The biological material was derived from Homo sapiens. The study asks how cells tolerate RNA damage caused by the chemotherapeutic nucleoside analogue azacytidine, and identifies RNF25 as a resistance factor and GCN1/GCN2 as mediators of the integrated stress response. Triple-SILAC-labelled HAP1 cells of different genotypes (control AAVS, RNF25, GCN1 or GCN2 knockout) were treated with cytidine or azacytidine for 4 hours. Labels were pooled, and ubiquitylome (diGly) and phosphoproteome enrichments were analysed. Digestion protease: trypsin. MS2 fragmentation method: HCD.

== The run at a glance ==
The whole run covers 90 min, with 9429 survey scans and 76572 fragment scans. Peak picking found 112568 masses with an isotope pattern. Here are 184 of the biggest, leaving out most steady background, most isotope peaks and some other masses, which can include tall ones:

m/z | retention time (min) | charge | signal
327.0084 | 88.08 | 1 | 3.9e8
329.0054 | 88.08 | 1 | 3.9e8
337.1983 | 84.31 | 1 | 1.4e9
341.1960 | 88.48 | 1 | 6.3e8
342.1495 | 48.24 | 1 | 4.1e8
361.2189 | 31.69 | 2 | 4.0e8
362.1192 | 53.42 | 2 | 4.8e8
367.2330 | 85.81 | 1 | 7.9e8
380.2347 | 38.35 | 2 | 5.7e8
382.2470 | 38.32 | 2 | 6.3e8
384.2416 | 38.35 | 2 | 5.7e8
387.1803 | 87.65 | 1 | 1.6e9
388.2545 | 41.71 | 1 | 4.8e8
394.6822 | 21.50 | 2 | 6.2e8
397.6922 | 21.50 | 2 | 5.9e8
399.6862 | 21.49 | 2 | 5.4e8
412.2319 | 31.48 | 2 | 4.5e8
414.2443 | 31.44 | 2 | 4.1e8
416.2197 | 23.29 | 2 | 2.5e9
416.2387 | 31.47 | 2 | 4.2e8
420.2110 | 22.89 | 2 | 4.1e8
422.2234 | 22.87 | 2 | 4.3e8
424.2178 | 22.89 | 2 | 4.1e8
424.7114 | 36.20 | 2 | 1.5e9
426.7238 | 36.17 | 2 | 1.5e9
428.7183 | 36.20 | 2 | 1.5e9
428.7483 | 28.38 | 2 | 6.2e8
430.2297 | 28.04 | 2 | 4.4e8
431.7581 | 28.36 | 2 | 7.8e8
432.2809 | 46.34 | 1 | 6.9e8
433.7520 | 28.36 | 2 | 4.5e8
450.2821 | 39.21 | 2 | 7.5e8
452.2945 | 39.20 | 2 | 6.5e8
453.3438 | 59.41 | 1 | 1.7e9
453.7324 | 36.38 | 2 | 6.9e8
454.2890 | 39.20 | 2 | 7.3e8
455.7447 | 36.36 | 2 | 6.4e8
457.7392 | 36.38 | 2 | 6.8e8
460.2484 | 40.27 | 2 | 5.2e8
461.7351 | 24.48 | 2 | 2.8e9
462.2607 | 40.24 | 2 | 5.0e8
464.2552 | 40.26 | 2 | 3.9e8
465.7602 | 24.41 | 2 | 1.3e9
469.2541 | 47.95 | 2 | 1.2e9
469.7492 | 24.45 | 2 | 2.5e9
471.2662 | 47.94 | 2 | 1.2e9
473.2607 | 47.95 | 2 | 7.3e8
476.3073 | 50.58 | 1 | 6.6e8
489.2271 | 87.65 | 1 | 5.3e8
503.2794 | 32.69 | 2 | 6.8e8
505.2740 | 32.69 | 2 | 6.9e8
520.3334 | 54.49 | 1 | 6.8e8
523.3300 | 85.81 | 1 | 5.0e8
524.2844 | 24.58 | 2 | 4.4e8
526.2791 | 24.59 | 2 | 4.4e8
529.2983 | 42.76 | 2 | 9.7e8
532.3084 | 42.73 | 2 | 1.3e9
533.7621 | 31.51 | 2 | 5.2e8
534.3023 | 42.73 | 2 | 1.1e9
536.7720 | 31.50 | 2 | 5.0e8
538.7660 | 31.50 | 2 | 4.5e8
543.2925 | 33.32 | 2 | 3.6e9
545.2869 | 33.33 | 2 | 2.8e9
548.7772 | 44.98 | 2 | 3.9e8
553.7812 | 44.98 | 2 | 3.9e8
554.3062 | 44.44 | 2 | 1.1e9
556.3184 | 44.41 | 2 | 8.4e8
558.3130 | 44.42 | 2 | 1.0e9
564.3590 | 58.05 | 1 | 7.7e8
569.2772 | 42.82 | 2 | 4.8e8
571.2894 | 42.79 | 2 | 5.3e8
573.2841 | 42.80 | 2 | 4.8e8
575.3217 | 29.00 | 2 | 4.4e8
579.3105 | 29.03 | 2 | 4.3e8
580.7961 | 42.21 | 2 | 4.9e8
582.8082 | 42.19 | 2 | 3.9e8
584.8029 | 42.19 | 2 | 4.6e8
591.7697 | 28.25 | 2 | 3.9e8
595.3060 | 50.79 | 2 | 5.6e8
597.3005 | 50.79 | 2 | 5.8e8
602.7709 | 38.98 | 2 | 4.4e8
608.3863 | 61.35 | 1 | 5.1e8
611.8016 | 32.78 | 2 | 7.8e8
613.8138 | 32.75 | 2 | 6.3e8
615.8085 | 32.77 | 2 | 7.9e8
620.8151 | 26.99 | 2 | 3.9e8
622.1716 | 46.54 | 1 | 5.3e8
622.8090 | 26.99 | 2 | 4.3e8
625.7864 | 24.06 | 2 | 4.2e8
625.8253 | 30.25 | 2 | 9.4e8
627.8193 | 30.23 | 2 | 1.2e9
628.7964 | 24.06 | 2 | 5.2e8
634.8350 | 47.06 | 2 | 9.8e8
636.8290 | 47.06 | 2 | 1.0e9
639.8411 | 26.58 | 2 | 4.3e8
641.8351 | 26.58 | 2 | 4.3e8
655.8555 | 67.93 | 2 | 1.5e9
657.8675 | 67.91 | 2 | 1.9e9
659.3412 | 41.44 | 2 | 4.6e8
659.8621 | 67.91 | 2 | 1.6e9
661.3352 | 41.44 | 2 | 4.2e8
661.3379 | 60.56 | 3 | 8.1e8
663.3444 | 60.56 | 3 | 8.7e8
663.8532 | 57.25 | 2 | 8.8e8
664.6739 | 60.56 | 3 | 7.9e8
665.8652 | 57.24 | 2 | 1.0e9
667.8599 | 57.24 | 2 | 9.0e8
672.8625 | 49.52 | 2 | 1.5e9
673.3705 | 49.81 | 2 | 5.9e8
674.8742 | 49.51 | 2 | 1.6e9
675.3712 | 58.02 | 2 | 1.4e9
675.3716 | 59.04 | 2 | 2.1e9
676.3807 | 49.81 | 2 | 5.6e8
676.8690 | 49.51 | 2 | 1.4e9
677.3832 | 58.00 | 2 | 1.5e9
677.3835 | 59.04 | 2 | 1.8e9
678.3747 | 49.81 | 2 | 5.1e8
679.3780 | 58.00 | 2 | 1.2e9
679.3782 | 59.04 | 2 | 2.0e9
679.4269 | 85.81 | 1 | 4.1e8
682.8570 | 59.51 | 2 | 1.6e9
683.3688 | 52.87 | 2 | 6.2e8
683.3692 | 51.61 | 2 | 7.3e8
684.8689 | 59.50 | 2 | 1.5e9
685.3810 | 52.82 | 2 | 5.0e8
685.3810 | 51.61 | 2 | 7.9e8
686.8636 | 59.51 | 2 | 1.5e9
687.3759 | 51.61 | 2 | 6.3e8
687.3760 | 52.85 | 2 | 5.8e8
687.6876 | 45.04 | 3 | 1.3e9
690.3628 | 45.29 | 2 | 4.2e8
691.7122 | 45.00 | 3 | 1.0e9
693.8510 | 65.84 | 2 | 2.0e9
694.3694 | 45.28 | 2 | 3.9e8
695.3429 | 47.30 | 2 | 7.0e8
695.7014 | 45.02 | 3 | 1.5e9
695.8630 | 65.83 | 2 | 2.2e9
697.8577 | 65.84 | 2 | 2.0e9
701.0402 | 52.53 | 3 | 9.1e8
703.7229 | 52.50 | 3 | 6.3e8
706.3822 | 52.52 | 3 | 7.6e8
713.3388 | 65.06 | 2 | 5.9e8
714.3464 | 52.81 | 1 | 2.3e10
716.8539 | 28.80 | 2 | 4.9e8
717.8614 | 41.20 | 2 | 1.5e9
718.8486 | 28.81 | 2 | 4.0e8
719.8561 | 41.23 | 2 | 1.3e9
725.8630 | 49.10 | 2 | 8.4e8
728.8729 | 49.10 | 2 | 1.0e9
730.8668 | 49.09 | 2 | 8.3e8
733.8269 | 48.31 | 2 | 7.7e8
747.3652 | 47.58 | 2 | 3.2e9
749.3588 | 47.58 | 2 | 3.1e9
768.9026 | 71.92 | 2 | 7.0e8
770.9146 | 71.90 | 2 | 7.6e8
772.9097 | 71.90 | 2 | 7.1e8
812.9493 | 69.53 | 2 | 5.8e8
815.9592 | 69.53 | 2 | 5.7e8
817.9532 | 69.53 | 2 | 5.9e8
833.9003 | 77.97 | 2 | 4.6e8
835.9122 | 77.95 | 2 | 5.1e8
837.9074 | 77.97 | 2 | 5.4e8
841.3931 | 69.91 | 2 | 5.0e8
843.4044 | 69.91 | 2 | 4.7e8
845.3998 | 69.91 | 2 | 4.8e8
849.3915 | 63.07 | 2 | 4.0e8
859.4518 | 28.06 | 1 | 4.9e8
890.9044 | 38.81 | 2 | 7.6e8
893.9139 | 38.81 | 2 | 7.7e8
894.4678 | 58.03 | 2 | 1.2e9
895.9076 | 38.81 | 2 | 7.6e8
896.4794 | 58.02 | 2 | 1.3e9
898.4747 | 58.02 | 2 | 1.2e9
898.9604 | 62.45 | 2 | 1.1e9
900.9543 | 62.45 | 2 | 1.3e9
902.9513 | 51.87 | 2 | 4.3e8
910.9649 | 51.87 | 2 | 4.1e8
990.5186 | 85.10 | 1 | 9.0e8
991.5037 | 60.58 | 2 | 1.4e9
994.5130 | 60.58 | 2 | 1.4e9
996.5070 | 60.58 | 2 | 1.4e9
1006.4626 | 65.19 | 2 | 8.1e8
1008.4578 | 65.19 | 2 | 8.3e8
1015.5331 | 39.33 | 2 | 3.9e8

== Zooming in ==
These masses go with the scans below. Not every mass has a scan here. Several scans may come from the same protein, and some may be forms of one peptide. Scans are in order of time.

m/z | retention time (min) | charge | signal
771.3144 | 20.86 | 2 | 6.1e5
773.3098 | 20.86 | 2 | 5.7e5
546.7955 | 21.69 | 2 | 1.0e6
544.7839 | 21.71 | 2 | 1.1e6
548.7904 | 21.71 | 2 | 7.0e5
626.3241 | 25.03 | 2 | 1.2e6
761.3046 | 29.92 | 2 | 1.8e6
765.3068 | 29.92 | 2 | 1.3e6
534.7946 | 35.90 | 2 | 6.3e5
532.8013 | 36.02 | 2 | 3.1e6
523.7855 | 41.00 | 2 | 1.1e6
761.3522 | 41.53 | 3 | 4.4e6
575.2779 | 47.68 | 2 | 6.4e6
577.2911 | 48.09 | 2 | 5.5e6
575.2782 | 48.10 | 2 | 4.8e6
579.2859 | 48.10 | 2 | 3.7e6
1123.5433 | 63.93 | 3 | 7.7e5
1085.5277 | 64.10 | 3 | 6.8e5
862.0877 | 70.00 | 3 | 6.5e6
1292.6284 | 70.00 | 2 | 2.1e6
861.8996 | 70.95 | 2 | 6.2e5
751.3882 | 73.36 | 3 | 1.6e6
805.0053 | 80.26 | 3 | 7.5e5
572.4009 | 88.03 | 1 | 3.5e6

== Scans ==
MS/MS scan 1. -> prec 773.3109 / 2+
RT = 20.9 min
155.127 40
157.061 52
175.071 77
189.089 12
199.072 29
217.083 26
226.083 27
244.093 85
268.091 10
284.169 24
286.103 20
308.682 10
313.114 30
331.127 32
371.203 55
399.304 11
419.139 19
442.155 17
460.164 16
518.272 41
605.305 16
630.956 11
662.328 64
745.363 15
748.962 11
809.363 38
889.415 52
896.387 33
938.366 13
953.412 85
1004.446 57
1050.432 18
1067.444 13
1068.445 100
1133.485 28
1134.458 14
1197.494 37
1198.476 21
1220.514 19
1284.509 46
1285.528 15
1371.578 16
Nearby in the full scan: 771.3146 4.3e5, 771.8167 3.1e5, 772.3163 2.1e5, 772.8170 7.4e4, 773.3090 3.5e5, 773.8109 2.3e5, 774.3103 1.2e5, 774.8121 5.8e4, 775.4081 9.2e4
Proposed peptide: SSSSEDGSM[Oxidation]GSFSEK[Label:13C(6)15N(2)]
Confidence: firm
Source protein: ER membrane protein complex subunit 1 (EMC1, Q8N766)
Fragment annotation: 155.13 is y_1, 284.17 is y_2, 371.20 is y_3, 518.27 is y_4, 605.31 is y_5, 662.33 is y_6, 809.36 is y_7, 896.39 is y_8, 953.41 is y_9, 1068.45 is y_10, 1197.49 is y_11, 1284.51 is y_12, 175.07 is b_2, 745.36 is y_7-CH4SO, 889.42 is y_9-CH4SO, 1004.45 is y_10-CH4SO, 1050.43 is y_10-H2O, 1133.49 is y_11-CH4SO, 1220.51 is y_12-CH4SO, 157.06 is b_2-H2O, 244.09 is b_3-H2O, 331.13 is b_4-H2O, 460.16 is b_5-H2O, 189.09 is internal-SE-CO, 199.07 is internal-SE-H2O, 217.08 is internal-SE, 419.14 is internal-SSED

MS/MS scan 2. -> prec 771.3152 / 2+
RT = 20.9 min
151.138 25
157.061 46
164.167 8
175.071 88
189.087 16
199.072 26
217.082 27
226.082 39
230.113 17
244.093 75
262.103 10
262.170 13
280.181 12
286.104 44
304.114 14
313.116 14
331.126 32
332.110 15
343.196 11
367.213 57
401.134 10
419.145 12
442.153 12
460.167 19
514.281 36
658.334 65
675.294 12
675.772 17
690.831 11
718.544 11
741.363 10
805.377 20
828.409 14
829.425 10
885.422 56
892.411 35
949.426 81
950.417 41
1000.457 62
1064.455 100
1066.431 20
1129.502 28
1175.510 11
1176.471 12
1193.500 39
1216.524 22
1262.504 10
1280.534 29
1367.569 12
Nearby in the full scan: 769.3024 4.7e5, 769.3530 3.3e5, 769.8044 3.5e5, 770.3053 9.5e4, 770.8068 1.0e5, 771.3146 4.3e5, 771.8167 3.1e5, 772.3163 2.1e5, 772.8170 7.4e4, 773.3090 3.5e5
Compared with scan 1, this peptide measures about 3.99 Da lighter. Recurring here: scan 1's b_2. Moved by the same mass: scan 1's y_1 to 151.14, y_2 to 280.18, y_3 to 367.21, y_4 to 514.28, y_6 to 658.33.
Proposed peptide: SSSSEDGSM[Oxidation]GSFSEK[Label:2H(4)]
Confidence: firm
Source protein: ER membrane protein complex subunit 1 (EMC1, Q8N766)
Fragment annotation: 151.14 is y_1, 280.18 is y_2, 367.21 is y_3, 514.28 is y_4, 658.33 is y_6, 805.38 is y_7, 892.41 is y_8, 949.43 is y_9, 1064.46 is y_10, 1193.50 is y_11, 1280.53 is y_12, 1367.57 is y_13, 175.07 is b_2, 262.10 is b_3, 262.17 is y_2-H2O, 828.41 is y_8-CH4SO, 885.42 is y_9-CH4SO, 1000.46 is y_10-CH4SO, 1129.50 is y_11-CH4SO, 1176.47 is y_11-NH3, 1216.52 is y_12-CH4SO, 1262.50 is y_12-H2O, 675.77 is y_13-NH3++, 157.06 is b_2-H2O, 244.09 is b_3-H2O, 331.13 is b_4-H2O, 460.17 is b_5-H2O, 189.09 is internal-SE-CO, 199.07 is internal-SE-H2O, 217.08 is internal-SE, 286.10 is internal-SSE-H2O, 304.11 is internal-SSE, 332.11 is internal-SED, 419.15 is internal-SSED

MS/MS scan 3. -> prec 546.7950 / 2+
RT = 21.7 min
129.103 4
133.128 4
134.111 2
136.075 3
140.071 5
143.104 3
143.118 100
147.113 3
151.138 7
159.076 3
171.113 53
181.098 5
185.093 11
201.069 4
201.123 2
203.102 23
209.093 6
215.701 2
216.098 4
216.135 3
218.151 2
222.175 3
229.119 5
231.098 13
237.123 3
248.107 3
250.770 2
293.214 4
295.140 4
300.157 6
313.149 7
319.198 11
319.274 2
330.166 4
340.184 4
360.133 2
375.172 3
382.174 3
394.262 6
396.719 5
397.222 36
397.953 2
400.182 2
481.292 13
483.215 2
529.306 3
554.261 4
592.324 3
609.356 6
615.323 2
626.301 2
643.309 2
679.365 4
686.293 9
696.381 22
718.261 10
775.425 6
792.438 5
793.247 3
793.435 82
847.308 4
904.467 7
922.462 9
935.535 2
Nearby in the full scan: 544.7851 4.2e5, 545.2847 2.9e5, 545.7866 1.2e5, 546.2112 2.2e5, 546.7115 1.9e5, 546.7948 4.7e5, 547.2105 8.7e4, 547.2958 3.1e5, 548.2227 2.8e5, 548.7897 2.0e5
Proposed peptide: GLEPSQSTAAK[Label:2H(4)]
Confidence: firm
Source protein: ATP-dependent RNA helicase DDX24 (DDX24, Q9GZR7)
Fragment annotation: 151.14 is y_1, 222.18 is y_2, 293.21 is y_3, 394.26 is y_4, 481.29 is y_5, 609.36 is y_6, 696.38 is y_7, 793.44 is y_8, 397.22 is y_8++, 171.11 is b_2, 300.16 is b_3, 133.13 is y_1-H2O, 134.11 is y_1-NH3, 592.32 is y_6-NH3, 679.37 is y_7-NH3, 340.18 is y_7-NH3++, 775.43 is y_8-H2O, 904.47 is y_9-H2O, 143.12 is a_2, 185.09 is internal-PS, 216.10 is internal-SQ, 295.14 is internal-PSQ-H2O, 313.15 is internal-PSQ, 400.18 is internal-PSQS

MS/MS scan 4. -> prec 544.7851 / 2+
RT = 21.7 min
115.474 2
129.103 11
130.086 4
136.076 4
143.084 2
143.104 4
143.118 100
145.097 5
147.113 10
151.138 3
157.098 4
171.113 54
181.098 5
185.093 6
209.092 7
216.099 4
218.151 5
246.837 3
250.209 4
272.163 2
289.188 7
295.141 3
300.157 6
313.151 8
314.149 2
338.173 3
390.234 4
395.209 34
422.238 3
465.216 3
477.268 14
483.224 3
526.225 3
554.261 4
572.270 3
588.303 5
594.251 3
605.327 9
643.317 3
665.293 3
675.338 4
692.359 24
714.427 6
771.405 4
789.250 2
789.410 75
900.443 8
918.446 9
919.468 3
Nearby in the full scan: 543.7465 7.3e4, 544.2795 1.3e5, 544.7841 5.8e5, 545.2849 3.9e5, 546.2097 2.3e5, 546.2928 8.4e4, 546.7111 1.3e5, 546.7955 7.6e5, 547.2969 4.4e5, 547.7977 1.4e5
Relative to scan 3, the neutral mass is about 4.02 Da lighter. Shared peaks include that scan's b_2 and b_3. Shifted by that mass: scan 3's y_1 to 147.11, y_2 to 218.15, y_3 to 289.19, y_4 to 390.23, y_5 to 477.27.
Proposed peptide: GLEPSQSTAAK
Confidence: firm
Source protein: ATP-dependent RNA helicase DDX24 (DDX24, Q9GZR7)
Fragment annotation: 147.11 is y_1, 218.15 is y_2, 289.19 is y_3, 390.23 is y_4, 477.27 is y_5, 605.33 is y_6, 692.36 is y_7, 789.41 is y_8, 395.21 is y_8++, 918.45 is y_9, 171.11 is b_2, 300.16 is b_3, 129.10 is y_1-H2O, 130.09 is y_1-NH3, 588.30 is y_6-NH3, 675.34 is y_7-NH3, 338.17 is y_7-NH3++, 771.41 is y_8-H2O, 900.44 is y_9-H2O, 143.12 is a_2, 272.16 is a_3, 157.10 is internal-PS-CO, 185.09 is internal-PS, 216.10 is internal-SQ, 295.14 is internal-PSQ-H2O, 313.15 is internal-PSQ, 572.27 is internal-PSQSTA

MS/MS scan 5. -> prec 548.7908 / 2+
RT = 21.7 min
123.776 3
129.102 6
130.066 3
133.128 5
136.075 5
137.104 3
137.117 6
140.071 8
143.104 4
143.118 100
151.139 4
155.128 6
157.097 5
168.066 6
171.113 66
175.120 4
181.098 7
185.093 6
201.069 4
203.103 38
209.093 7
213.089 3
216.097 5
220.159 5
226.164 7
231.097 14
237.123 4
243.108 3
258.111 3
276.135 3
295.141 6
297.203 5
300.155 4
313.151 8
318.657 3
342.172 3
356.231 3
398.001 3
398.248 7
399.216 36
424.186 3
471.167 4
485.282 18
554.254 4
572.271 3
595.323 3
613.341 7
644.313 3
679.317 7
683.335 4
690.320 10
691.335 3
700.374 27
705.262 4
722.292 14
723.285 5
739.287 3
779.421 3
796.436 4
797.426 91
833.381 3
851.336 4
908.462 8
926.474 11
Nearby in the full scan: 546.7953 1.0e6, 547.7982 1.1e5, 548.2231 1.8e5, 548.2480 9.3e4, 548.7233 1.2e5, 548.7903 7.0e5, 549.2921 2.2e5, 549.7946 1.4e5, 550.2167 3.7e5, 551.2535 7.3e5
Compared with scan 4, this peptide measures about 8.01 Da heavier. Shared peaks include that scan's b_2 and b_3. Moved by the same mass: that scan's y_1 to 155.13, y_2 to 226.16, y_3 to 297.20, y_4 to 398.25, y_5 to 485.28.
Proposed peptide: GLEPSQSTAAK[Label:13C(6)15N(2)]
Confidence: firm
Source protein: ATP-dependent RNA helicase DDX24 (DDX24, Q9GZR7)
Fragment annotation: 155.13 is y_1, 226.16 is y_2, 297.20 is y_3, 398.25 is y_4, 485.28 is y_5, 613.34 is y_6, 700.37 is y_7, 797.43 is y_8, 399.22 is y_8++, 926.47 is y_9, 171.11 is b_2, 300.16 is b_3, 137.12 is y_1-H2O, 595.32 is y_6-H2O, 342.17 is y_7-NH3++, 779.42 is y_8-H2O, 908.46 is y_9-H2O, 143.12 is a_2, 157.10 is internal-PS-CO, 185.09 is internal-PS, 216.10 is internal-SQ, 295.14 is internal-PSQ-H2O, 313.15 is internal-PSQ, 572.27 is internal-PSQSTA

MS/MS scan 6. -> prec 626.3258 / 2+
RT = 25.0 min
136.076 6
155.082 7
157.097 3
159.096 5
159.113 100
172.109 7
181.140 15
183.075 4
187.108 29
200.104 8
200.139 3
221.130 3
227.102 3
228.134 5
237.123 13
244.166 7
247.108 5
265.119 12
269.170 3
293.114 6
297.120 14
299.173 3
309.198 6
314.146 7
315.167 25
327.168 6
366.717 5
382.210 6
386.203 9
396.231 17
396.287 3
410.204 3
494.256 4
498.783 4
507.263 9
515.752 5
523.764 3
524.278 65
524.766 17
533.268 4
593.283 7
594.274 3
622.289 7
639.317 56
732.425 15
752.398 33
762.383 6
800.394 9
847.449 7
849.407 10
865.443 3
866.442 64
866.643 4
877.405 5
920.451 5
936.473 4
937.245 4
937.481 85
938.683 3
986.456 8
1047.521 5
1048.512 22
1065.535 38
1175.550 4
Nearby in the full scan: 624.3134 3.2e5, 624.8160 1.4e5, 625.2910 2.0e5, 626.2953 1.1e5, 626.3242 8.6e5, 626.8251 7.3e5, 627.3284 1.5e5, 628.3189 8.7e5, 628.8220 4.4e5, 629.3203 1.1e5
Proposed peptide: SVQANLDQSQR[Label:13C(6)]
Confidence: firm
Source protein: Inverted formin-2 (INF2, Q27J81)
Fragment annotation: 181.14 is y_1, 309.20 is y_2, 396.23 is y_3, 639.32 is y_5, 752.40 is y_6, 866.44 is y_7, 937.48 is y_8, 1065.54 is y_9, 533.27 is y_9++, 187.11 is b_2, 315.17 is b_3, 386.20 is b_4, 507.26 is y_4-NH3, 622.29 is y_5-NH3, 849.41 is y_7-NH3, 920.45 is y_8-NH3, 1047.52 is y_9-H2O, 1048.51 is y_9-NH3, 524.77 is y_9-NH3++, 159.11 is a_2, 172.11 is internal-QA-CO, 200.10 is internal-QA, 200.14 is internal-VQ-CO, 228.13 is internal-VQ, 299.17 is internal-VQA, 314.15 is internal-QAN

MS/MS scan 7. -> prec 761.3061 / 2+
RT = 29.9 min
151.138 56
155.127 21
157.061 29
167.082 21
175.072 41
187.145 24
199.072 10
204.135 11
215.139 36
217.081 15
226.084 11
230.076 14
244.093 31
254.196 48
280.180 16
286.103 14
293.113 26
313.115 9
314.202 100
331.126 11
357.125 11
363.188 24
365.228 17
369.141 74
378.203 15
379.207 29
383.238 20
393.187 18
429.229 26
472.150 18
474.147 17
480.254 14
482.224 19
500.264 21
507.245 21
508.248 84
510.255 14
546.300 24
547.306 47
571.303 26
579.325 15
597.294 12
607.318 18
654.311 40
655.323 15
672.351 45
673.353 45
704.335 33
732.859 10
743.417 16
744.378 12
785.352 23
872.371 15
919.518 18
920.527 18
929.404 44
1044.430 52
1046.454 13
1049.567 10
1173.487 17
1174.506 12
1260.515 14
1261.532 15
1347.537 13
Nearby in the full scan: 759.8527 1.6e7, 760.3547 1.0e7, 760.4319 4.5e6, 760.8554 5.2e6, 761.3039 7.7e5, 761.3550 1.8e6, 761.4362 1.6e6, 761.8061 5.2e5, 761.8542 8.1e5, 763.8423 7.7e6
Against scan 2, this peptide measures about 20.02 Da lighter. Shared peaks include scan 2's b_2. Shifted by that mass: that scan's y_7 to 785.35, y_9 to 929.40, y_10 to 1044.43, y_11 to 1173.49, y_12 to 1260.52.
Proposed peptide: SSSSEDGSMGSFSEK
Confidence: firm
Source protein: ER membrane protein complex subunit 1 (EMC1, Q8N766)
Fragment annotation: 363.19 is y_3, 510.26 is y_4, 597.29 is y_5, 654.31 is y_6, 785.35 is y_7, 872.37 is y_8, 929.40 is y_9, 1044.43 is y_10, 1173.49 is y_11, 1260.52 is y_12, 1347.54 is y_13, 175.07 is b_2, 157.06 is b_2-H2O, 244.09 is b_3-H2O, 331.13 is b_4-H2O

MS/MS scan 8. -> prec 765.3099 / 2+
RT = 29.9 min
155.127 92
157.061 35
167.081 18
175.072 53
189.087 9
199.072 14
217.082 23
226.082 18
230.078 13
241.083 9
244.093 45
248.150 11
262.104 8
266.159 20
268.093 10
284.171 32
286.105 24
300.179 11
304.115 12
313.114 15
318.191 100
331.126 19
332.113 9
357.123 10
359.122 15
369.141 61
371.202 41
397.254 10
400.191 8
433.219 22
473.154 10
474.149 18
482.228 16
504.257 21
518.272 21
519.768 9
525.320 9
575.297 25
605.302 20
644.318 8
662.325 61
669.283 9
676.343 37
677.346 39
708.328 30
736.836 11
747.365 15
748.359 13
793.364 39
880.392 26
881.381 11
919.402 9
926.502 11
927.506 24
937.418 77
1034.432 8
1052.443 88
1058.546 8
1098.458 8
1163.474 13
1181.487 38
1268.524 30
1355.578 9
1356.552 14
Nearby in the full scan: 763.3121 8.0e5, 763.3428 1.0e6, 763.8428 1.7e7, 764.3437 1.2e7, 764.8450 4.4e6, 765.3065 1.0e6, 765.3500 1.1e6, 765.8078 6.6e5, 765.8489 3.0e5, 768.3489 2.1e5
Compared with scan 7, this peptide measures about 8.01 Da heavier. Shared peaks include that scan's b_2. Shifted by that mass: scan 7's y_3 to 371.20, y_4 to 518.27, y_5 to 605.30, y_6 to 662.33, y_7 to 793.36.
Proposed peptide: SSSSEDGSMGSFSEK[Label:13C(6)15N(2)]
Confidence: firm
Source protein: ER membrane protein complex subunit 1 (EMC1, Q8N766)
Fragment annotation: 155.13 is y_1, 284.17 is y_2, 371.20 is y_3, 518.27 is y_4, 605.30 is y_5, 662.33 is y_6, 793.36 is y_7, 880.39 is y_8, 937.42 is y_9, 1052.44 is y_10, 1181.49 is y_11, 1268.52 is y_12, 175.07 is b_2, 262.10 is b_3, 266.16 is y_2-H2O, 644.32 is y_6-H2O, 919.40 is y_9-H2O, 1034.43 is y_10-H2O, 1163.47 is y_11-H2O, 157.06 is b_2-H2O, 244.09 is b_3-H2O, 331.13 is b_4-H2O, 189.09 is internal-SE-CO, 199.07 is internal-SE-H2O, 217.08 is internal-SE, 286.11 is internal-SSE-H2O, 304.12 is internal-SSE

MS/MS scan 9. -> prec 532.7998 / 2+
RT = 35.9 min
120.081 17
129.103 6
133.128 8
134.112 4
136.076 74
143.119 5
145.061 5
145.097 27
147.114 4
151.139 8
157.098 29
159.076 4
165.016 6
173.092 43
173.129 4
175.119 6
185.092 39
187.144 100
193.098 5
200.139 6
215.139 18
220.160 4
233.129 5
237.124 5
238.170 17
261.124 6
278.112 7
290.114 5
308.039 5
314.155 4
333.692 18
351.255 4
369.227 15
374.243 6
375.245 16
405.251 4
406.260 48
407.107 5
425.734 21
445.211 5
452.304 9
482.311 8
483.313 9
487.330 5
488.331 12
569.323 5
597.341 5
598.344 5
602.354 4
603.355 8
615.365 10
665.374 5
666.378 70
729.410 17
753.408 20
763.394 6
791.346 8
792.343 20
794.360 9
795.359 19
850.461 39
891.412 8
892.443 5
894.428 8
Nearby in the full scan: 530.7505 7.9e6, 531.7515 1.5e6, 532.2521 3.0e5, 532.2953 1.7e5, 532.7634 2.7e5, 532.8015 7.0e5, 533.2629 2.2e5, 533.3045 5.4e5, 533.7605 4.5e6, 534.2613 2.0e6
Proposed peptide: TIPSPYPASK[Label:2H(4)]
Confidence: firm
Source protein: DDB1- and CUL4-associated factor 4 (DCAF4, Q8WV16)
Fragment annotation: 151.14 is y_1, 238.17 is y_2, 406.26 is y_4, 569.32 is y_5, 666.38 is y_6, 333.69 is y_6++, 753.41 is y_7, 850.46 is y_8, 425.73 is y_8++, 215.14 is b_2, 133.13 is y_1-H2O, 134.11 is y_1-NH3, 220.16 is y_2-H2O, 187.14 is a_2, 157.10 is internal-PS-CO, 159.08 is internal-AS, 185.09 is internal-PS, 233.13 is internal-PY-CO, 261.12 is internal-PY, 445.21 is internal-PSPY, 136.08 is Imm-Y

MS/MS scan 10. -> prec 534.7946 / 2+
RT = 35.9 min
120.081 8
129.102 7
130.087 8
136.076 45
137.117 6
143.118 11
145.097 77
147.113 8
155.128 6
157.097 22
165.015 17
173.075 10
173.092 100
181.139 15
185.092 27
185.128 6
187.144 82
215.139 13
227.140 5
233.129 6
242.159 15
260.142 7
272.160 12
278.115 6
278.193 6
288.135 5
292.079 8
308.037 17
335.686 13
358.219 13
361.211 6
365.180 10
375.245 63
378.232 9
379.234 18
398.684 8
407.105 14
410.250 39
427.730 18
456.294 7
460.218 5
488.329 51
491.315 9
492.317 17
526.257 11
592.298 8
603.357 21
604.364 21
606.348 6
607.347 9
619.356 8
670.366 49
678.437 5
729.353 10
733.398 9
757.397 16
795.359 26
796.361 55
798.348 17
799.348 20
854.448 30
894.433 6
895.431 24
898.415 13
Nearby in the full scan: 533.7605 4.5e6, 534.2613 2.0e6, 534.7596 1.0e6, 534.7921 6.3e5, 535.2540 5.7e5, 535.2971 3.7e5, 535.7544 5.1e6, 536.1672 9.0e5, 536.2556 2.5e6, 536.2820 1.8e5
Compared with scan 9, this peptide measures about 3.99 Da heavier. Shared peaks include scan 9's b_2. Moved by the same mass, divided by the ion's charge: that scan's y_1 to 155.13, y_2 to 242.16, y_4 to 410.25, y_6 to 670.37, y_6++ to 335.69.
Proposed peptide: TIPSPYPASK[Label:13C(6)15N(2)]
Confidence: firm
Source protein: DDB1- and CUL4-associated factor 4 (DCAF4, Q8WV16)
Fragment annotation: 155.13 is y_1, 242.16 is y_2, 410.25 is y_4, 670.37 is y_6, 335.69 is y_6++, 757.40 is y_7, 854.45 is y_8, 427.73 is y_8++, 215.14 is b_2, 137.12 is y_1-H2O, 187.14 is a_2, 136.08 is Imm-Y

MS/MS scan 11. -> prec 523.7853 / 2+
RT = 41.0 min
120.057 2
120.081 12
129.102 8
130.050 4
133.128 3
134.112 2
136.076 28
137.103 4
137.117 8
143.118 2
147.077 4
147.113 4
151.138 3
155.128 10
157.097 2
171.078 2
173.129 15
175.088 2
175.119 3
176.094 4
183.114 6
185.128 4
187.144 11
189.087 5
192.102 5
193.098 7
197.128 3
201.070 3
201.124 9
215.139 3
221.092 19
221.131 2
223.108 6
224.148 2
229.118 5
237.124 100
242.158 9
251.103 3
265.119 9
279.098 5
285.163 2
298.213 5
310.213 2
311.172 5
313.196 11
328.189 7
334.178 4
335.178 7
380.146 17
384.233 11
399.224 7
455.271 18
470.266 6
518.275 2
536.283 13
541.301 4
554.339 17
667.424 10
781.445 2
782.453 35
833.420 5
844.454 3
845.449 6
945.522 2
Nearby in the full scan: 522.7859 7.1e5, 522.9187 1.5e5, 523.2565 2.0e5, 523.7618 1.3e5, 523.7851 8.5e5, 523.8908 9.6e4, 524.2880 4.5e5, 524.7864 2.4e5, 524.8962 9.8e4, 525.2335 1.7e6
Proposed peptide: TYDLVAAASK[Label:13C(6)15N(2)]
Confidence: firm
Source protein: Guanylate cyclase soluble subunit beta-1 (GUCY1B1, Q02153)
Fragment annotation: 155.13 is y_1, 242.16 is y_2, 313.20 is y_3, 384.23 is y_4, 455.27 is y_5, 554.34 is y_6, 667.42 is y_7, 782.45 is y_8, 945.52 is y_9, 265.12 is b_2, 380.15 is b_3, 137.12 is y_1-H2O, 224.15 is y_2-H2O, 237.12 is a_2, 201.12 is internal-DL-CO, 229.12 is internal-DL, 251.10 is internal-YD-CO, 279.10 is internal-YD, 328.19 is internal-DLV, 399.22 is internal-DLVA, 136.08 is Imm-Y

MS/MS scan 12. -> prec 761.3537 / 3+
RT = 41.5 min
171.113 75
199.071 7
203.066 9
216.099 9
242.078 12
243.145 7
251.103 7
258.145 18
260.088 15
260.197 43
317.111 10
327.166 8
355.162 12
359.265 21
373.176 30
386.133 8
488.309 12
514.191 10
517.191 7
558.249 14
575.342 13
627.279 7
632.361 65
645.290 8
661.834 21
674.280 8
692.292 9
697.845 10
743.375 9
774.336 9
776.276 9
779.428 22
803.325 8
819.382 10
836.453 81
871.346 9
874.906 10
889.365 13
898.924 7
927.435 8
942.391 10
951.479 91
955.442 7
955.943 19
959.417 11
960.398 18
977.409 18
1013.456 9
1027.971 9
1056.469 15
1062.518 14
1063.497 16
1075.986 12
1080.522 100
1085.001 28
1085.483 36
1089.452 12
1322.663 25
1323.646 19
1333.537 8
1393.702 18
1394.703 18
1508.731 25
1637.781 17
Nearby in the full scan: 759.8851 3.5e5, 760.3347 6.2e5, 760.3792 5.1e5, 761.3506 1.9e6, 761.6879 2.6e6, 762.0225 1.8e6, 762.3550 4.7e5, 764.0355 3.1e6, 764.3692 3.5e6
Proposed peptide: IGSDGSQEDAK[GG]EDGFGSEVIK
Confidence: firm
Source protein: Zinc finger protein 711 (ZNF711, Q9Y462)
Fragment annotation: 260.20 is y_2, 359.27 is y_3, 488.31 is y_4, 575.34 is y_5, 632.36 is y_6, 779.43 is y_7, 836.45 is y_8, 951.48 is y_9, 1080.52 is y_10, 1322.66 is y_11, 661.83 is y_11++, 1393.70 is y_12, 1508.73 is y_13, 1637.78 is y_14, 819.38 is y_14++, 955.44 is y_17++, 1056.47 is y_19++, 1085.00 is y_20++, 171.11 is b_2, 258.15 is b_3, 373.18 is b_4, 645.29 is b_7, 774.34 is b_8, 889.37 is b_9, 960.40 is b_10, 1062.52 is y_10-H2O, 1063.50 is y_10-NH3, 874.91 is y_15-NH3++, 1075.99 is y_20-H2O++, 355.16 is b_4-H2O, 627.28 is b_7-H2O, 871.35 is b_9-H2O, 942.39 is b_10-H2O, 203.07 is internal-SD, 216.10 is internal-SQ, 242.08 is internal-GSD-H2O, 260.09 is internal-GSD, 317.11 is internal-GSDG, 558.25 is internal-EDAK[GG], 1394.70 is y_12 13C

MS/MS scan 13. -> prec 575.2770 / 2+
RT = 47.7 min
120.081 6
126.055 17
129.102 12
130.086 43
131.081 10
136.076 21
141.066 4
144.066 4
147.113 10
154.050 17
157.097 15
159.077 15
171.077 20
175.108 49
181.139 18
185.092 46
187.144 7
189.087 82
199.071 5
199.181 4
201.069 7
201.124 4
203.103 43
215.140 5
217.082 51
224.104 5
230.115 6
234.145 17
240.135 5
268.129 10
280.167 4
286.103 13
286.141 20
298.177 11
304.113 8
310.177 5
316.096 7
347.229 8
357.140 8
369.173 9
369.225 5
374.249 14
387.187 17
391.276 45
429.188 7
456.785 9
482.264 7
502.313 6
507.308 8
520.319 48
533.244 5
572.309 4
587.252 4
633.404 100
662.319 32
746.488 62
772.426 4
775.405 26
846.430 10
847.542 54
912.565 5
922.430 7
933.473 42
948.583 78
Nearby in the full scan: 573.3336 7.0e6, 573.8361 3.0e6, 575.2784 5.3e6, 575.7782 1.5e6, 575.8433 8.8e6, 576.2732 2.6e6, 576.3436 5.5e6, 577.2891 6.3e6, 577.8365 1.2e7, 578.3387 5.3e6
Proposed peptide: SESALSC[+125.0477]LSK
Confidence: good
Source protein: ATP-dependent RNA helicase DDX24 (DDX24, Q9GZR7)
Fragment annotation: 147.11 is y_1, 234.15 is y_2, 347.23 is y_3, 662.32 is y_5, 775.41 is y_6, 933.47 is y_8, 217.08 is b_2, 304.11 is b_3, 129.10 is y_1-H2O, 130.09 is y_1-NH3, 199.07 is b_2-H2O, 286.10 is b_3-H2O, 357.14 is b_4-H2O, 189.09 is a_2

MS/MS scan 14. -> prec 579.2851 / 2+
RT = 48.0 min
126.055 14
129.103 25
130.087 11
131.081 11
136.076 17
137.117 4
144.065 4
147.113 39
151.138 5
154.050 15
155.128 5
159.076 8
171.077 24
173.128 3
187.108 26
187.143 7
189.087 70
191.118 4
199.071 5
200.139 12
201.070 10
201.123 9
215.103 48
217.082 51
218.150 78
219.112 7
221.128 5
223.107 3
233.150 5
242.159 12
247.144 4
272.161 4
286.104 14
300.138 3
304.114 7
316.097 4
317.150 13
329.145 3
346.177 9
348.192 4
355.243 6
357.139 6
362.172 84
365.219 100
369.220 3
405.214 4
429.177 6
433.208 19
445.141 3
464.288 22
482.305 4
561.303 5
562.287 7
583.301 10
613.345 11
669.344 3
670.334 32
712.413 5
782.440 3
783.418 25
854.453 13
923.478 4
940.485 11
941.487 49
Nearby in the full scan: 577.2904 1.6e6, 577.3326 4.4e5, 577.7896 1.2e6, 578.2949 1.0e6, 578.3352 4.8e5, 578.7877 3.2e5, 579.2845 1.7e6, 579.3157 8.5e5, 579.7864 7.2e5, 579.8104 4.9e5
Compared with scan 13, the neutral mass is about 8.02 Da heavier. Shared peaks include that scan's b_2 and b_3. Shifted by that mass: that scan's y_1 to 155.13, y_2 to 242.16, y_3 to 355.24, y_5 to 670.33, y_6 to 783.42.
Proposed peptide: SESALSC[+125.0477]LSK[+8.0142]
Confidence: good
Source protein: ATP-dependent RNA helicase DDX24 (DDX24, Q9GZR7)
Fragment annotation: 155.13 is y_1, 242.16 is y_2, 355.24 is y_3, 583.30 is y_4, 670.33 is y_5, 783.42 is y_6, 854.45 is y_7, 941.49 is y_8, 217.08 is b_2, 304.11 is b_3, 137.12 is y_1-H2O, 923.48 is y_8-H2O, 199.07 is b_2-H2O, 286.10 is b_3-H2O, 357.14 is b_4-H2O, 189.09 is a_2, 272.16 is internal-SAL

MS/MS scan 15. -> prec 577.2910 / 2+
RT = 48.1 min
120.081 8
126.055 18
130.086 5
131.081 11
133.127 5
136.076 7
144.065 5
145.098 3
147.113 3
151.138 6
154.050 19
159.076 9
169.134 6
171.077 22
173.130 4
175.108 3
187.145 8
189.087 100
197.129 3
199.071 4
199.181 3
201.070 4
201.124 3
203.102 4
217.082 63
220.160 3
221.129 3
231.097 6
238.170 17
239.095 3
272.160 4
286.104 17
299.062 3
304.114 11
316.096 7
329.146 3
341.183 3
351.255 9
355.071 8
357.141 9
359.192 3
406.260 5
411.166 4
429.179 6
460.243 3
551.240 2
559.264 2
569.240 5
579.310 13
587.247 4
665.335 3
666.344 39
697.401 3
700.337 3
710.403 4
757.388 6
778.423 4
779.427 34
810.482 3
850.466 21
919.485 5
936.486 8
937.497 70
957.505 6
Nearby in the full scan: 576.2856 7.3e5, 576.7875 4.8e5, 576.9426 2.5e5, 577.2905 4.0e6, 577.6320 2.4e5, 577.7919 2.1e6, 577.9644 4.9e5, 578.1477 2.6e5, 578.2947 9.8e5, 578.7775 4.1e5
Against scan 13, this peptide measures about 4.03 Da heavier. Recurring here: scan 13's b_2 and b_3. Shifted by that mass: that scan's y_1 to 151.14, y_2 to 238.17, y_3 to 351.26, y_5 to 666.34, y_6 to 779.43.
Proposed peptide: SESALSC[+125.0477]LSK[+4.0251]
Confidence: good
Source protein: ATP-dependent RNA helicase DDX24 (DDX24, Q9GZR7)
Fragment annotation: 151.14 is y_1, 238.17 is y_2, 351.26 is y_3, 579.31 is y_4, 666.34 is y_5, 779.43 is y_6, 850.47 is y_7, 937.50 is y_8, 217.08 is b_2, 304.11 is b_3, 133.13 is y_1-H2O, 220.16 is y_2-H2O, 919.49 is y_8-H2O, 460.24 is y_8-H2O++, 199.07 is b_2-H2O, 286.10 is b_3-H2O, 357.14 is b_4-H2O, 189.09 is a_2, 131.08 is internal-SA-CO, 159.08 is internal-SA, 173.13 is internal-LS-CO, 201.12 is internal-LS, 272.16 is internal-SAL, 316.10 is internal-SC[+125.0477], 359.19 is internal-SALS, 429.18 is internal-LSC[+125.0477]

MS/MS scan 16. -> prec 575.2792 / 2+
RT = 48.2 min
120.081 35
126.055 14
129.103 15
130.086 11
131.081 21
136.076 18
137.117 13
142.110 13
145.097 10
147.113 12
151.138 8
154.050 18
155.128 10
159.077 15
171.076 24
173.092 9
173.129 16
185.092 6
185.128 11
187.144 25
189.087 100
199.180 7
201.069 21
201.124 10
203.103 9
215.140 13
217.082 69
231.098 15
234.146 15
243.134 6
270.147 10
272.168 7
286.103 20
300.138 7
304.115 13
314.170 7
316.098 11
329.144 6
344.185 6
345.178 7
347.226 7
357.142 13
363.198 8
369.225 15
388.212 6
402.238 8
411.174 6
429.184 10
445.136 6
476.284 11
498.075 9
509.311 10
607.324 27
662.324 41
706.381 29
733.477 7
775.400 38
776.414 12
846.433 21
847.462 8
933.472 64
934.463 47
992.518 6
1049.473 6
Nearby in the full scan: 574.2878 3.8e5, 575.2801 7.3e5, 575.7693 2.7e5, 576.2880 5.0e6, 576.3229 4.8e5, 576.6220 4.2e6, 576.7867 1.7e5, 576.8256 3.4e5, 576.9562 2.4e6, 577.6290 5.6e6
The same precursor as scan 13. The peaks in common include that scan's b_2, b_3, y_1, y_2, y_3, y_5, y_6 and y_8.
Proposed peptide: SESALSC[+125.0477]LSK
Confidence: good
Source protein: ATP-dependent RNA helicase DDX24 (DDX24, Q9GZR7)
Fragment annotation: 147.11 is y_1, 234.15 is y_2, 347.23 is y_3, 662.32 is y_5, 775.40 is y_6, 388.21 is y_6++, 846.43 is y_7, 933.47 is y_8, 217.08 is b_2, 304.12 is b_3, 129.10 is y_1-H2O, 130.09 is y_1-NH3, 286.10 is b_3-H2O, 357.14 is b_4-H2O, 189.09 is a_2, 429.18 is internal-LSC[+125.0477]

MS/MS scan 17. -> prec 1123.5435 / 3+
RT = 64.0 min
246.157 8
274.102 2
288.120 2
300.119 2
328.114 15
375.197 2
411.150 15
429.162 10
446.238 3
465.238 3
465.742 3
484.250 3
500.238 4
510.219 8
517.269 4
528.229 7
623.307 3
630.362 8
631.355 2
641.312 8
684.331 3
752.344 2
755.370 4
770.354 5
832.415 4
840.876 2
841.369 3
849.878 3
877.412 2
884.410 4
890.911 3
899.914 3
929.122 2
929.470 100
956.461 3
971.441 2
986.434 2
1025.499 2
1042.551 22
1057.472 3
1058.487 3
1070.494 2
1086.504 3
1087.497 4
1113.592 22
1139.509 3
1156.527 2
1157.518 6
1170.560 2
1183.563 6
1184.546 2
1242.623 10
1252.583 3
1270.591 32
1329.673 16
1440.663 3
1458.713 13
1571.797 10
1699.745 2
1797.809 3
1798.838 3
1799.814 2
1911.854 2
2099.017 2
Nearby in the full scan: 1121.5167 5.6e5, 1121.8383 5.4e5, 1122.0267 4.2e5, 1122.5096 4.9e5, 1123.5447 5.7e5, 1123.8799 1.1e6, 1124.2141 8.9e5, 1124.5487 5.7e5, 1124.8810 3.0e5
Proposed peptide: SPGK[GG]AEAESDALPDDTVIESEALPSDIAAEAR
Confidence: firm
Source protein: ATP-dependent RNA helicase DDX24 (DDX24, Q9GZR7)
Fragment annotation: 246.16 is y_2, 375.20 is y_3, 446.24 is y_4, 517.27 is y_5, 630.36 is y_6, 832.42 is y_8, 929.47 is y_9, 465.24 is y_9++, 1042.55 is y_10, 1113.59 is y_11, 1242.62 is y_12, 1329.67 is y_13, 1458.71 is y_14, 1571.80 is y_15, 2099.02 is y_20, 484.25 is b_4, 684.33 is b_6, 755.37 is b_7, 884.41 is b_8, 971.44 is b_9, 1157.52 is b_11, 1270.59 is b_12, 849.88 is b_16++, 1797.81 is b_17, 500.24 is y_5-NH3, 1139.51 is b_11-H2O, 1252.58 is b_12-H2O, 840.88 is b_16-H2O++, 841.37 is b_16-NH3++, 890.91 is b_17-NH3++, 274.10 is internal-SDA, 288.12 is internal-AES, 300.12 is internal-PSD, 328.11 is internal-PDD, 429.16 is internal-PDDT, 528.23 is internal-PDDTV, 641.31 is internal-PDDTVI, 465.74 is y_9++ 13C

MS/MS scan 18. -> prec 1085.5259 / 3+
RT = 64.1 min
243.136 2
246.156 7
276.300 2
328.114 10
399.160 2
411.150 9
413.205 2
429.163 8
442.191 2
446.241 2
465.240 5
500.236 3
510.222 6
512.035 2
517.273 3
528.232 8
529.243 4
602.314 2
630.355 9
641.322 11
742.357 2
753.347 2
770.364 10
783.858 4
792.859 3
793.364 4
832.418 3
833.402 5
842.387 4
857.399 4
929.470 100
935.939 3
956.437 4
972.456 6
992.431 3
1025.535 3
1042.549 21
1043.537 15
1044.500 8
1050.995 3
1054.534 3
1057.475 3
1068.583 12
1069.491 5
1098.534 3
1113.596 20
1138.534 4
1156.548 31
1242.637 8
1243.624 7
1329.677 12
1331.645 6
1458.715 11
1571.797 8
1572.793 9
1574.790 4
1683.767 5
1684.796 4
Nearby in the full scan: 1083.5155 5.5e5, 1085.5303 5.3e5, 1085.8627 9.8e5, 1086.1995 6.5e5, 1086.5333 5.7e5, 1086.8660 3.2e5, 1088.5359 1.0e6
Compared with scan 17, this peptide measures about 114.05 Da lighter. The peaks in common include that scan's y_9, y_9++, y_10, y_11, y_12, y_13, y_14 and y_15. Shifted by that mass, divided by the ion's charge: that scan's b_7 to 641.32, b_8 to 770.36, b_9 to 857.40, b_12 to 1156.55, b_16++ to 792.86.
Proposed peptide: SPGKAEAESDALPDDTVIESEALPSDIAAEAR
Confidence: firm
Source protein: ATP-dependent RNA helicase DDX24 (DDX24, Q9GZR7)
Fragment annotation: 246.16 is y_2, 446.24 is y_4, 517.27 is y_5, 630.36 is y_6, 832.42 is y_8, 929.47 is y_9, 465.24 is y_9++, 1042.55 is y_10, 1113.60 is y_11, 1242.64 is y_12, 1329.68 is y_13, 1458.72 is y_14, 1571.80 is y_15, 641.32 is b_7, 770.36 is b_8, 857.40 is b_9, 1156.55 is b_12, 792.86 is b_16++, 1683.77 is b_17, 842.39 is b_17++, 1025.54 is y_10-NH3, 753.35 is b_8-NH3, 1138.53 is b_12-H2O, 783.86 is b_16-H2O++, 243.14 is internal-IE, 328.11 is internal-PDD, 413.21 is internal-LPSD, 429.16 is internal-PDDT, 528.23 is internal-PDDTV, 793.36 is b_16++ 13C, 1572.79 is y_15 13C

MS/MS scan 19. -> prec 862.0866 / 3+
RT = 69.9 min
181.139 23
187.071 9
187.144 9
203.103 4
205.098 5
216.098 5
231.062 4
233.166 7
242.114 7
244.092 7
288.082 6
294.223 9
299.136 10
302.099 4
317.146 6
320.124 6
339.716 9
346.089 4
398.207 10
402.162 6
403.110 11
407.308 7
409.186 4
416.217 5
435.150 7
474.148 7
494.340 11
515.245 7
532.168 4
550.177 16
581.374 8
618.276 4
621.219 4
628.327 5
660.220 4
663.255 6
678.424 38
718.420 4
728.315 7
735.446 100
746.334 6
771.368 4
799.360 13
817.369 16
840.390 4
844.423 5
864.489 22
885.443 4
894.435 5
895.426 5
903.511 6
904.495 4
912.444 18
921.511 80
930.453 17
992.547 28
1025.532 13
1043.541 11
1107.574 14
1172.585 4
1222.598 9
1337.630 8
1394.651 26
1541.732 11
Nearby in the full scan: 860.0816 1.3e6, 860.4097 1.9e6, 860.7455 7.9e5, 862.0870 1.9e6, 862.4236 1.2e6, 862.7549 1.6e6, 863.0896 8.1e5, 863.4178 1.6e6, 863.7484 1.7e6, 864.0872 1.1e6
Proposed peptide: TGGTVSDQALLFGDDDAGEGPSSLIR[Label:13C(6)]
Confidence: firm
Source protein: ATP-dependent RNA helicase DDX24 (DDX24, Q9GZR7)
Fragment annotation: 181.14 is y_1, 294.22 is y_2, 407.31 is y_3, 494.34 is y_4, 581.37 is y_5, 678.42 is y_6, 339.72 is y_6++, 735.45 is y_7, 864.49 is y_8, 921.51 is y_9, 992.55 is y_10, 1107.57 is y_11, 1222.60 is y_12, 1337.63 is y_13, 1394.65 is y_14, 1541.73 is y_15, 771.37 is y_15++, 216.10 is b_3, 317.15 is b_4, 416.22 is b_5, 618.28 is b_7, 746.33 is b_8, 817.37 is b_9, 930.45 is b_10, 1043.54 is b_11, 718.42 is y_7-NH3, 299.14 is b_4-H2O, 398.21 is b_5-H2O, 728.32 is b_8-H2O, 799.36 is b_9-H2O, 912.44 is b_10-H2O, 1025.53 is b_11-H2O, 187.07 is internal-DA, 205.10 is internal-FG, 231.06 is internal-DD, 242.11 is internal-GPS, 244.09 is internal-DQ, 288.08 is internal-GDD, 302.10 is internal-DDA, 320.12 is internal-FGD, 346.09 is internal-DDD, 402.16 is internal-SDQA, 403.11 is internal-GDDD, 435.15 is internal-FGDD

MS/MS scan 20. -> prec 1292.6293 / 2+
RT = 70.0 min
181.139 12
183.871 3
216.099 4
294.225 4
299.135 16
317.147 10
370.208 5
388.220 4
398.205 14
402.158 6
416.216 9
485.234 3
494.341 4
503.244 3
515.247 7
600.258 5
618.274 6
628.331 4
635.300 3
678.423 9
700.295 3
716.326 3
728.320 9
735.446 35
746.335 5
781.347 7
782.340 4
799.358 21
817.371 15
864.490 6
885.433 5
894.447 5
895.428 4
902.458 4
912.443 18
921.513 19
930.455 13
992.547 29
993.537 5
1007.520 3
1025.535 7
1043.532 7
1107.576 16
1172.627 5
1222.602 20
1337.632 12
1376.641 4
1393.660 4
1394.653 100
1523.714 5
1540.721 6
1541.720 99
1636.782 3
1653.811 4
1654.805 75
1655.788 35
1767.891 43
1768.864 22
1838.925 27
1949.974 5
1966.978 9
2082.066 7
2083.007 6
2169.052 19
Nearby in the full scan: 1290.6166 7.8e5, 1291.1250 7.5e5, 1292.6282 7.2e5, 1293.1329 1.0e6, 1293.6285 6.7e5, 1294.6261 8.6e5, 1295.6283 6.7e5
The same neutral mass as scan 19, at another charge and at about the same time. Recurring here: that scan's y_8, y_9, y_10, y_11, y_12, y_13, y_14 and y_15.
Proposed peptide: TGGTVSDQALLFGDDDAGEGPSSLIR[Label:13C(6)]
Confidence: firm
Source protein: ATP-dependent RNA helicase DDX24 (DDX24, Q9GZR7)
Fragment annotation: 181.14 is y_1, 294.23 is y_2, 494.34 is y_4, 678.42 is y_6, 735.45 is y_7, 864.49 is y_8, 921.51 is y_9, 992.55 is y_10, 1107.58 is y_11, 1222.60 is y_12, 1337.63 is y_13, 1394.65 is y_14, 1541.72 is y_15, 1654.81 is y_16, 1767.89 is y_17, 1838.93 is y_18, 1966.98 is y_19, 2169.05 is y_21, 216.10 is b_3, 317.15 is b_4, 416.22 is b_5, 503.24 is b_6, 618.27 is b_7, 746.34 is b_8, 817.37 is b_9, 930.46 is b_10, 1043.53 is b_11, 1376.64 is y_14-H2O, 1523.71 is y_15-H2O, 1636.78 is y_16-H2O, 1949.97 is y_19-NH3, 299.14 is b_4-H2O, 398.21 is b_5-H2O, 485.23 is b_6-H2O, 600.26 is b_7-H2O, 728.32 is b_8-H2O, 799.36 is b_9-H2O, 912.44 is b_10-H2O, 1025.54 is b_11-H2O, 388.22 is a_5, 902.46 is a_10

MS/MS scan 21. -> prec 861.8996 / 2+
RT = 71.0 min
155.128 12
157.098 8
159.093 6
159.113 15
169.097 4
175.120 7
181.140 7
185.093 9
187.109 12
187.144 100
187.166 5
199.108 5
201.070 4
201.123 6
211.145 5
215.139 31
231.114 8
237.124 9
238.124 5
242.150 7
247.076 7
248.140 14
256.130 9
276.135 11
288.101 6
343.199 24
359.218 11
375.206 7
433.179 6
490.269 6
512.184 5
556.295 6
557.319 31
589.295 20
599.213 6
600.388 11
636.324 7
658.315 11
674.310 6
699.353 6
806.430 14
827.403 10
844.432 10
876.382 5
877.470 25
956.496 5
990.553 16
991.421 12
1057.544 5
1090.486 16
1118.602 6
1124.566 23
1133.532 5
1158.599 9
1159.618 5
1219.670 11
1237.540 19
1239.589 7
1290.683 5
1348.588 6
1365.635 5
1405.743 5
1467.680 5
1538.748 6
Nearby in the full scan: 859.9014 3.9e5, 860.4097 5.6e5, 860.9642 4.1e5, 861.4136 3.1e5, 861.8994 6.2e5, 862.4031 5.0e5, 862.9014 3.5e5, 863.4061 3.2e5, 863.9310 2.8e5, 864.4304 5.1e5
Proposed peptide: SPAC[+125.0477]DPTVGVDFFSR
Confidence: good
Source protein: Ras-related protein Rab-39A (RAB39A, Q14964)
Fragment annotation: 175.12 is y_1, 556.30 is y_4, 827.40 is y_7, 1124.57 is y_10, 1239.59 is y_11, 1467.68 is y_12, 185.09 is b_2, 256.13 is b_3, 599.21 is b_5, 157.10 is a_2

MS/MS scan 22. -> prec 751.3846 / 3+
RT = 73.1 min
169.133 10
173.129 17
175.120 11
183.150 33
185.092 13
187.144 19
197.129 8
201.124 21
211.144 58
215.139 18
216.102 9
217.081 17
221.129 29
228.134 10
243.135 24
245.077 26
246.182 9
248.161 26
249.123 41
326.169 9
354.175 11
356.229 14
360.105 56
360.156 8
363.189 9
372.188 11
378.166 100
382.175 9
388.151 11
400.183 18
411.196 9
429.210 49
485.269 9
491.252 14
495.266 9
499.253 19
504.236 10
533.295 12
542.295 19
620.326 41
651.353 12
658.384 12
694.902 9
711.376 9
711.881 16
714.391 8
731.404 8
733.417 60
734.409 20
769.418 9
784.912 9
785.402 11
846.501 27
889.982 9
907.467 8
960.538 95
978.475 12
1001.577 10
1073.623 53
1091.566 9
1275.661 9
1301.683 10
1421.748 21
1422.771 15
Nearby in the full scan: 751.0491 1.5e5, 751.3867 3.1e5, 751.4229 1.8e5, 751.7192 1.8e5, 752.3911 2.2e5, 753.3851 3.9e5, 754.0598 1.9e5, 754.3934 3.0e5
Proposed peptide: DEDIPLFPVQTKYMDVVK[GG] isolated at M+1
Confidence: tentative
Source protein: ATP-dependent RNA helicase DDX24 (DDX24, Q9GZR7), if the peptide is right
Fragment annotation: 1421.75 is y_11, 711.38 is y_11++, 784.91 is y_12++, 889.98 is y_14++, 245.08 is b_2, 360.11 is b_3, 217.08 is a_2, 711.88 is y_11++ 13C

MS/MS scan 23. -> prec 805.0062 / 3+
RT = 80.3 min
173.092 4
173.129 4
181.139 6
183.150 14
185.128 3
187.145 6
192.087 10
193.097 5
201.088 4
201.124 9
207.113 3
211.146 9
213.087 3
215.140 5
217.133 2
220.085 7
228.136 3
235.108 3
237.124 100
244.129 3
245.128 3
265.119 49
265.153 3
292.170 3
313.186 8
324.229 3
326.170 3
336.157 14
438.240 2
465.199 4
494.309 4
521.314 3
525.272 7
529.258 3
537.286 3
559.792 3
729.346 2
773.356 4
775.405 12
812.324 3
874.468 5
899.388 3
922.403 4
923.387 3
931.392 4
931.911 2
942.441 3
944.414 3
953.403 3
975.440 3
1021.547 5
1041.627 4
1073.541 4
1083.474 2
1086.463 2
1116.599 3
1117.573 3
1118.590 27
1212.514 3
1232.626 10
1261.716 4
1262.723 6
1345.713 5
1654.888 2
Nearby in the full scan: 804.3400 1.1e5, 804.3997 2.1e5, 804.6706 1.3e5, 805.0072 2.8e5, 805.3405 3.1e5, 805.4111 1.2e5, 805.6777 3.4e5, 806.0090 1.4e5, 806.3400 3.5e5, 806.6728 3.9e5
Proposed peptide: unknown

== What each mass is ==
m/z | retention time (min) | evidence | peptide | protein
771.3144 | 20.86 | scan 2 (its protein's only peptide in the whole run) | SSSSEDGSM[Oxidation]GSFSEK[Label:2H(4)] | EMC1 (rests on one peptide)
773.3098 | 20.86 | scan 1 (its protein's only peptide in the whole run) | SSSSEDGSM[Oxidation]GSFSEK[Label:13C(6)15N(2)] | EMC1 (rests on one peptide)
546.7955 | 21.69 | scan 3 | GLEPSQSTAAK[Label:2H(4)] | DDX24
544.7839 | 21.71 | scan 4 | GLEPSQSTAAK | DDX24
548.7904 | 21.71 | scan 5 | GLEPSQSTAAK[Label:13C(6)15N(2)] | DDX24
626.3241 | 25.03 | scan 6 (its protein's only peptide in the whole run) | SVQANLDQSQR[Label:13C(6)] | INF2 (rests on one peptide)
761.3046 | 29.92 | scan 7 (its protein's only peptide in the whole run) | SSSSEDGSMGSFSEK | EMC1 (rests on one peptide)
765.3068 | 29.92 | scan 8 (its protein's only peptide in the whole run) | SSSSEDGSMGSFSEK[Label:13C(6)15N(2)] | EMC1 (rests on one peptide)
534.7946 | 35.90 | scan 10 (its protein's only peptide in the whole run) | TIPSPYPASK[Label:13C(6)15N(2)] | DCAF4 (rests on one peptide)
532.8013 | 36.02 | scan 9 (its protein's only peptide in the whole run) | TIPSPYPASK[Label:2H(4)] | DCAF4 (rests on one peptide)
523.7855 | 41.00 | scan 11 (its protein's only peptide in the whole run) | TYDLVAAASK[Label:13C(6)15N(2)] | GUCY1B1 (rests on one peptide)
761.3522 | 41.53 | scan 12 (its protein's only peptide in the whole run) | IGSDGSQEDAK[GG]EDGFGSEVIK | ZNF711 (rests on one peptide)
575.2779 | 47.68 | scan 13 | SESALSC[+125.0477]LSK | DDX24
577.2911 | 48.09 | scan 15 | SESALSC[+125.0477]LSK[+4.0251] | DDX24
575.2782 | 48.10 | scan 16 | SESALSC[+125.0477]LSK | DDX24
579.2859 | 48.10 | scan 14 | SESALSC[+125.0477]LSK[+8.0142] | DDX24
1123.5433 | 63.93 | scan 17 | SPGK[GG]AEAESDALPDDTVIESEALPSDIAAEAR | DDX24
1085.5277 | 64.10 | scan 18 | SPGKAEAESDALPDDTVIESEALPSDIAAEAR | DDX24
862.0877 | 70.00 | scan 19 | TGGTVSDQALLFGDDDAGEGPSSLIR[Label:13C(6)] | DDX24
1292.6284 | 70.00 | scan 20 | TGGTVSDQALLFGDDDAGEGPSSLIR[Label:13C(6)] | DDX24
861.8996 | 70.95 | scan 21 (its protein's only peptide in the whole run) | SPAC[+125.0477]DPTVGVDFFSR | RAB39A (rests on one peptide)
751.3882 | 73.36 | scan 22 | DEDIPLFPVQTKYMDVVK[GG] isolated at M+1 (uncertain) | DDX24, if the peptide is right
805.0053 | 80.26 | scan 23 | not assigned | -
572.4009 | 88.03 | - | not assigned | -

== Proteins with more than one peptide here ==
- Scans 3, 4, 5, 13, 14, 15, 16, 17, 18, 19 and 20: 4 peptides of ATP-dependent RNA helicase DDX24 (DDX24, Q9GZR7). These scans cover residues 162-172, 287-318, 321-346 and 826-835 of its 859 residues. Scan 22 may belong here too.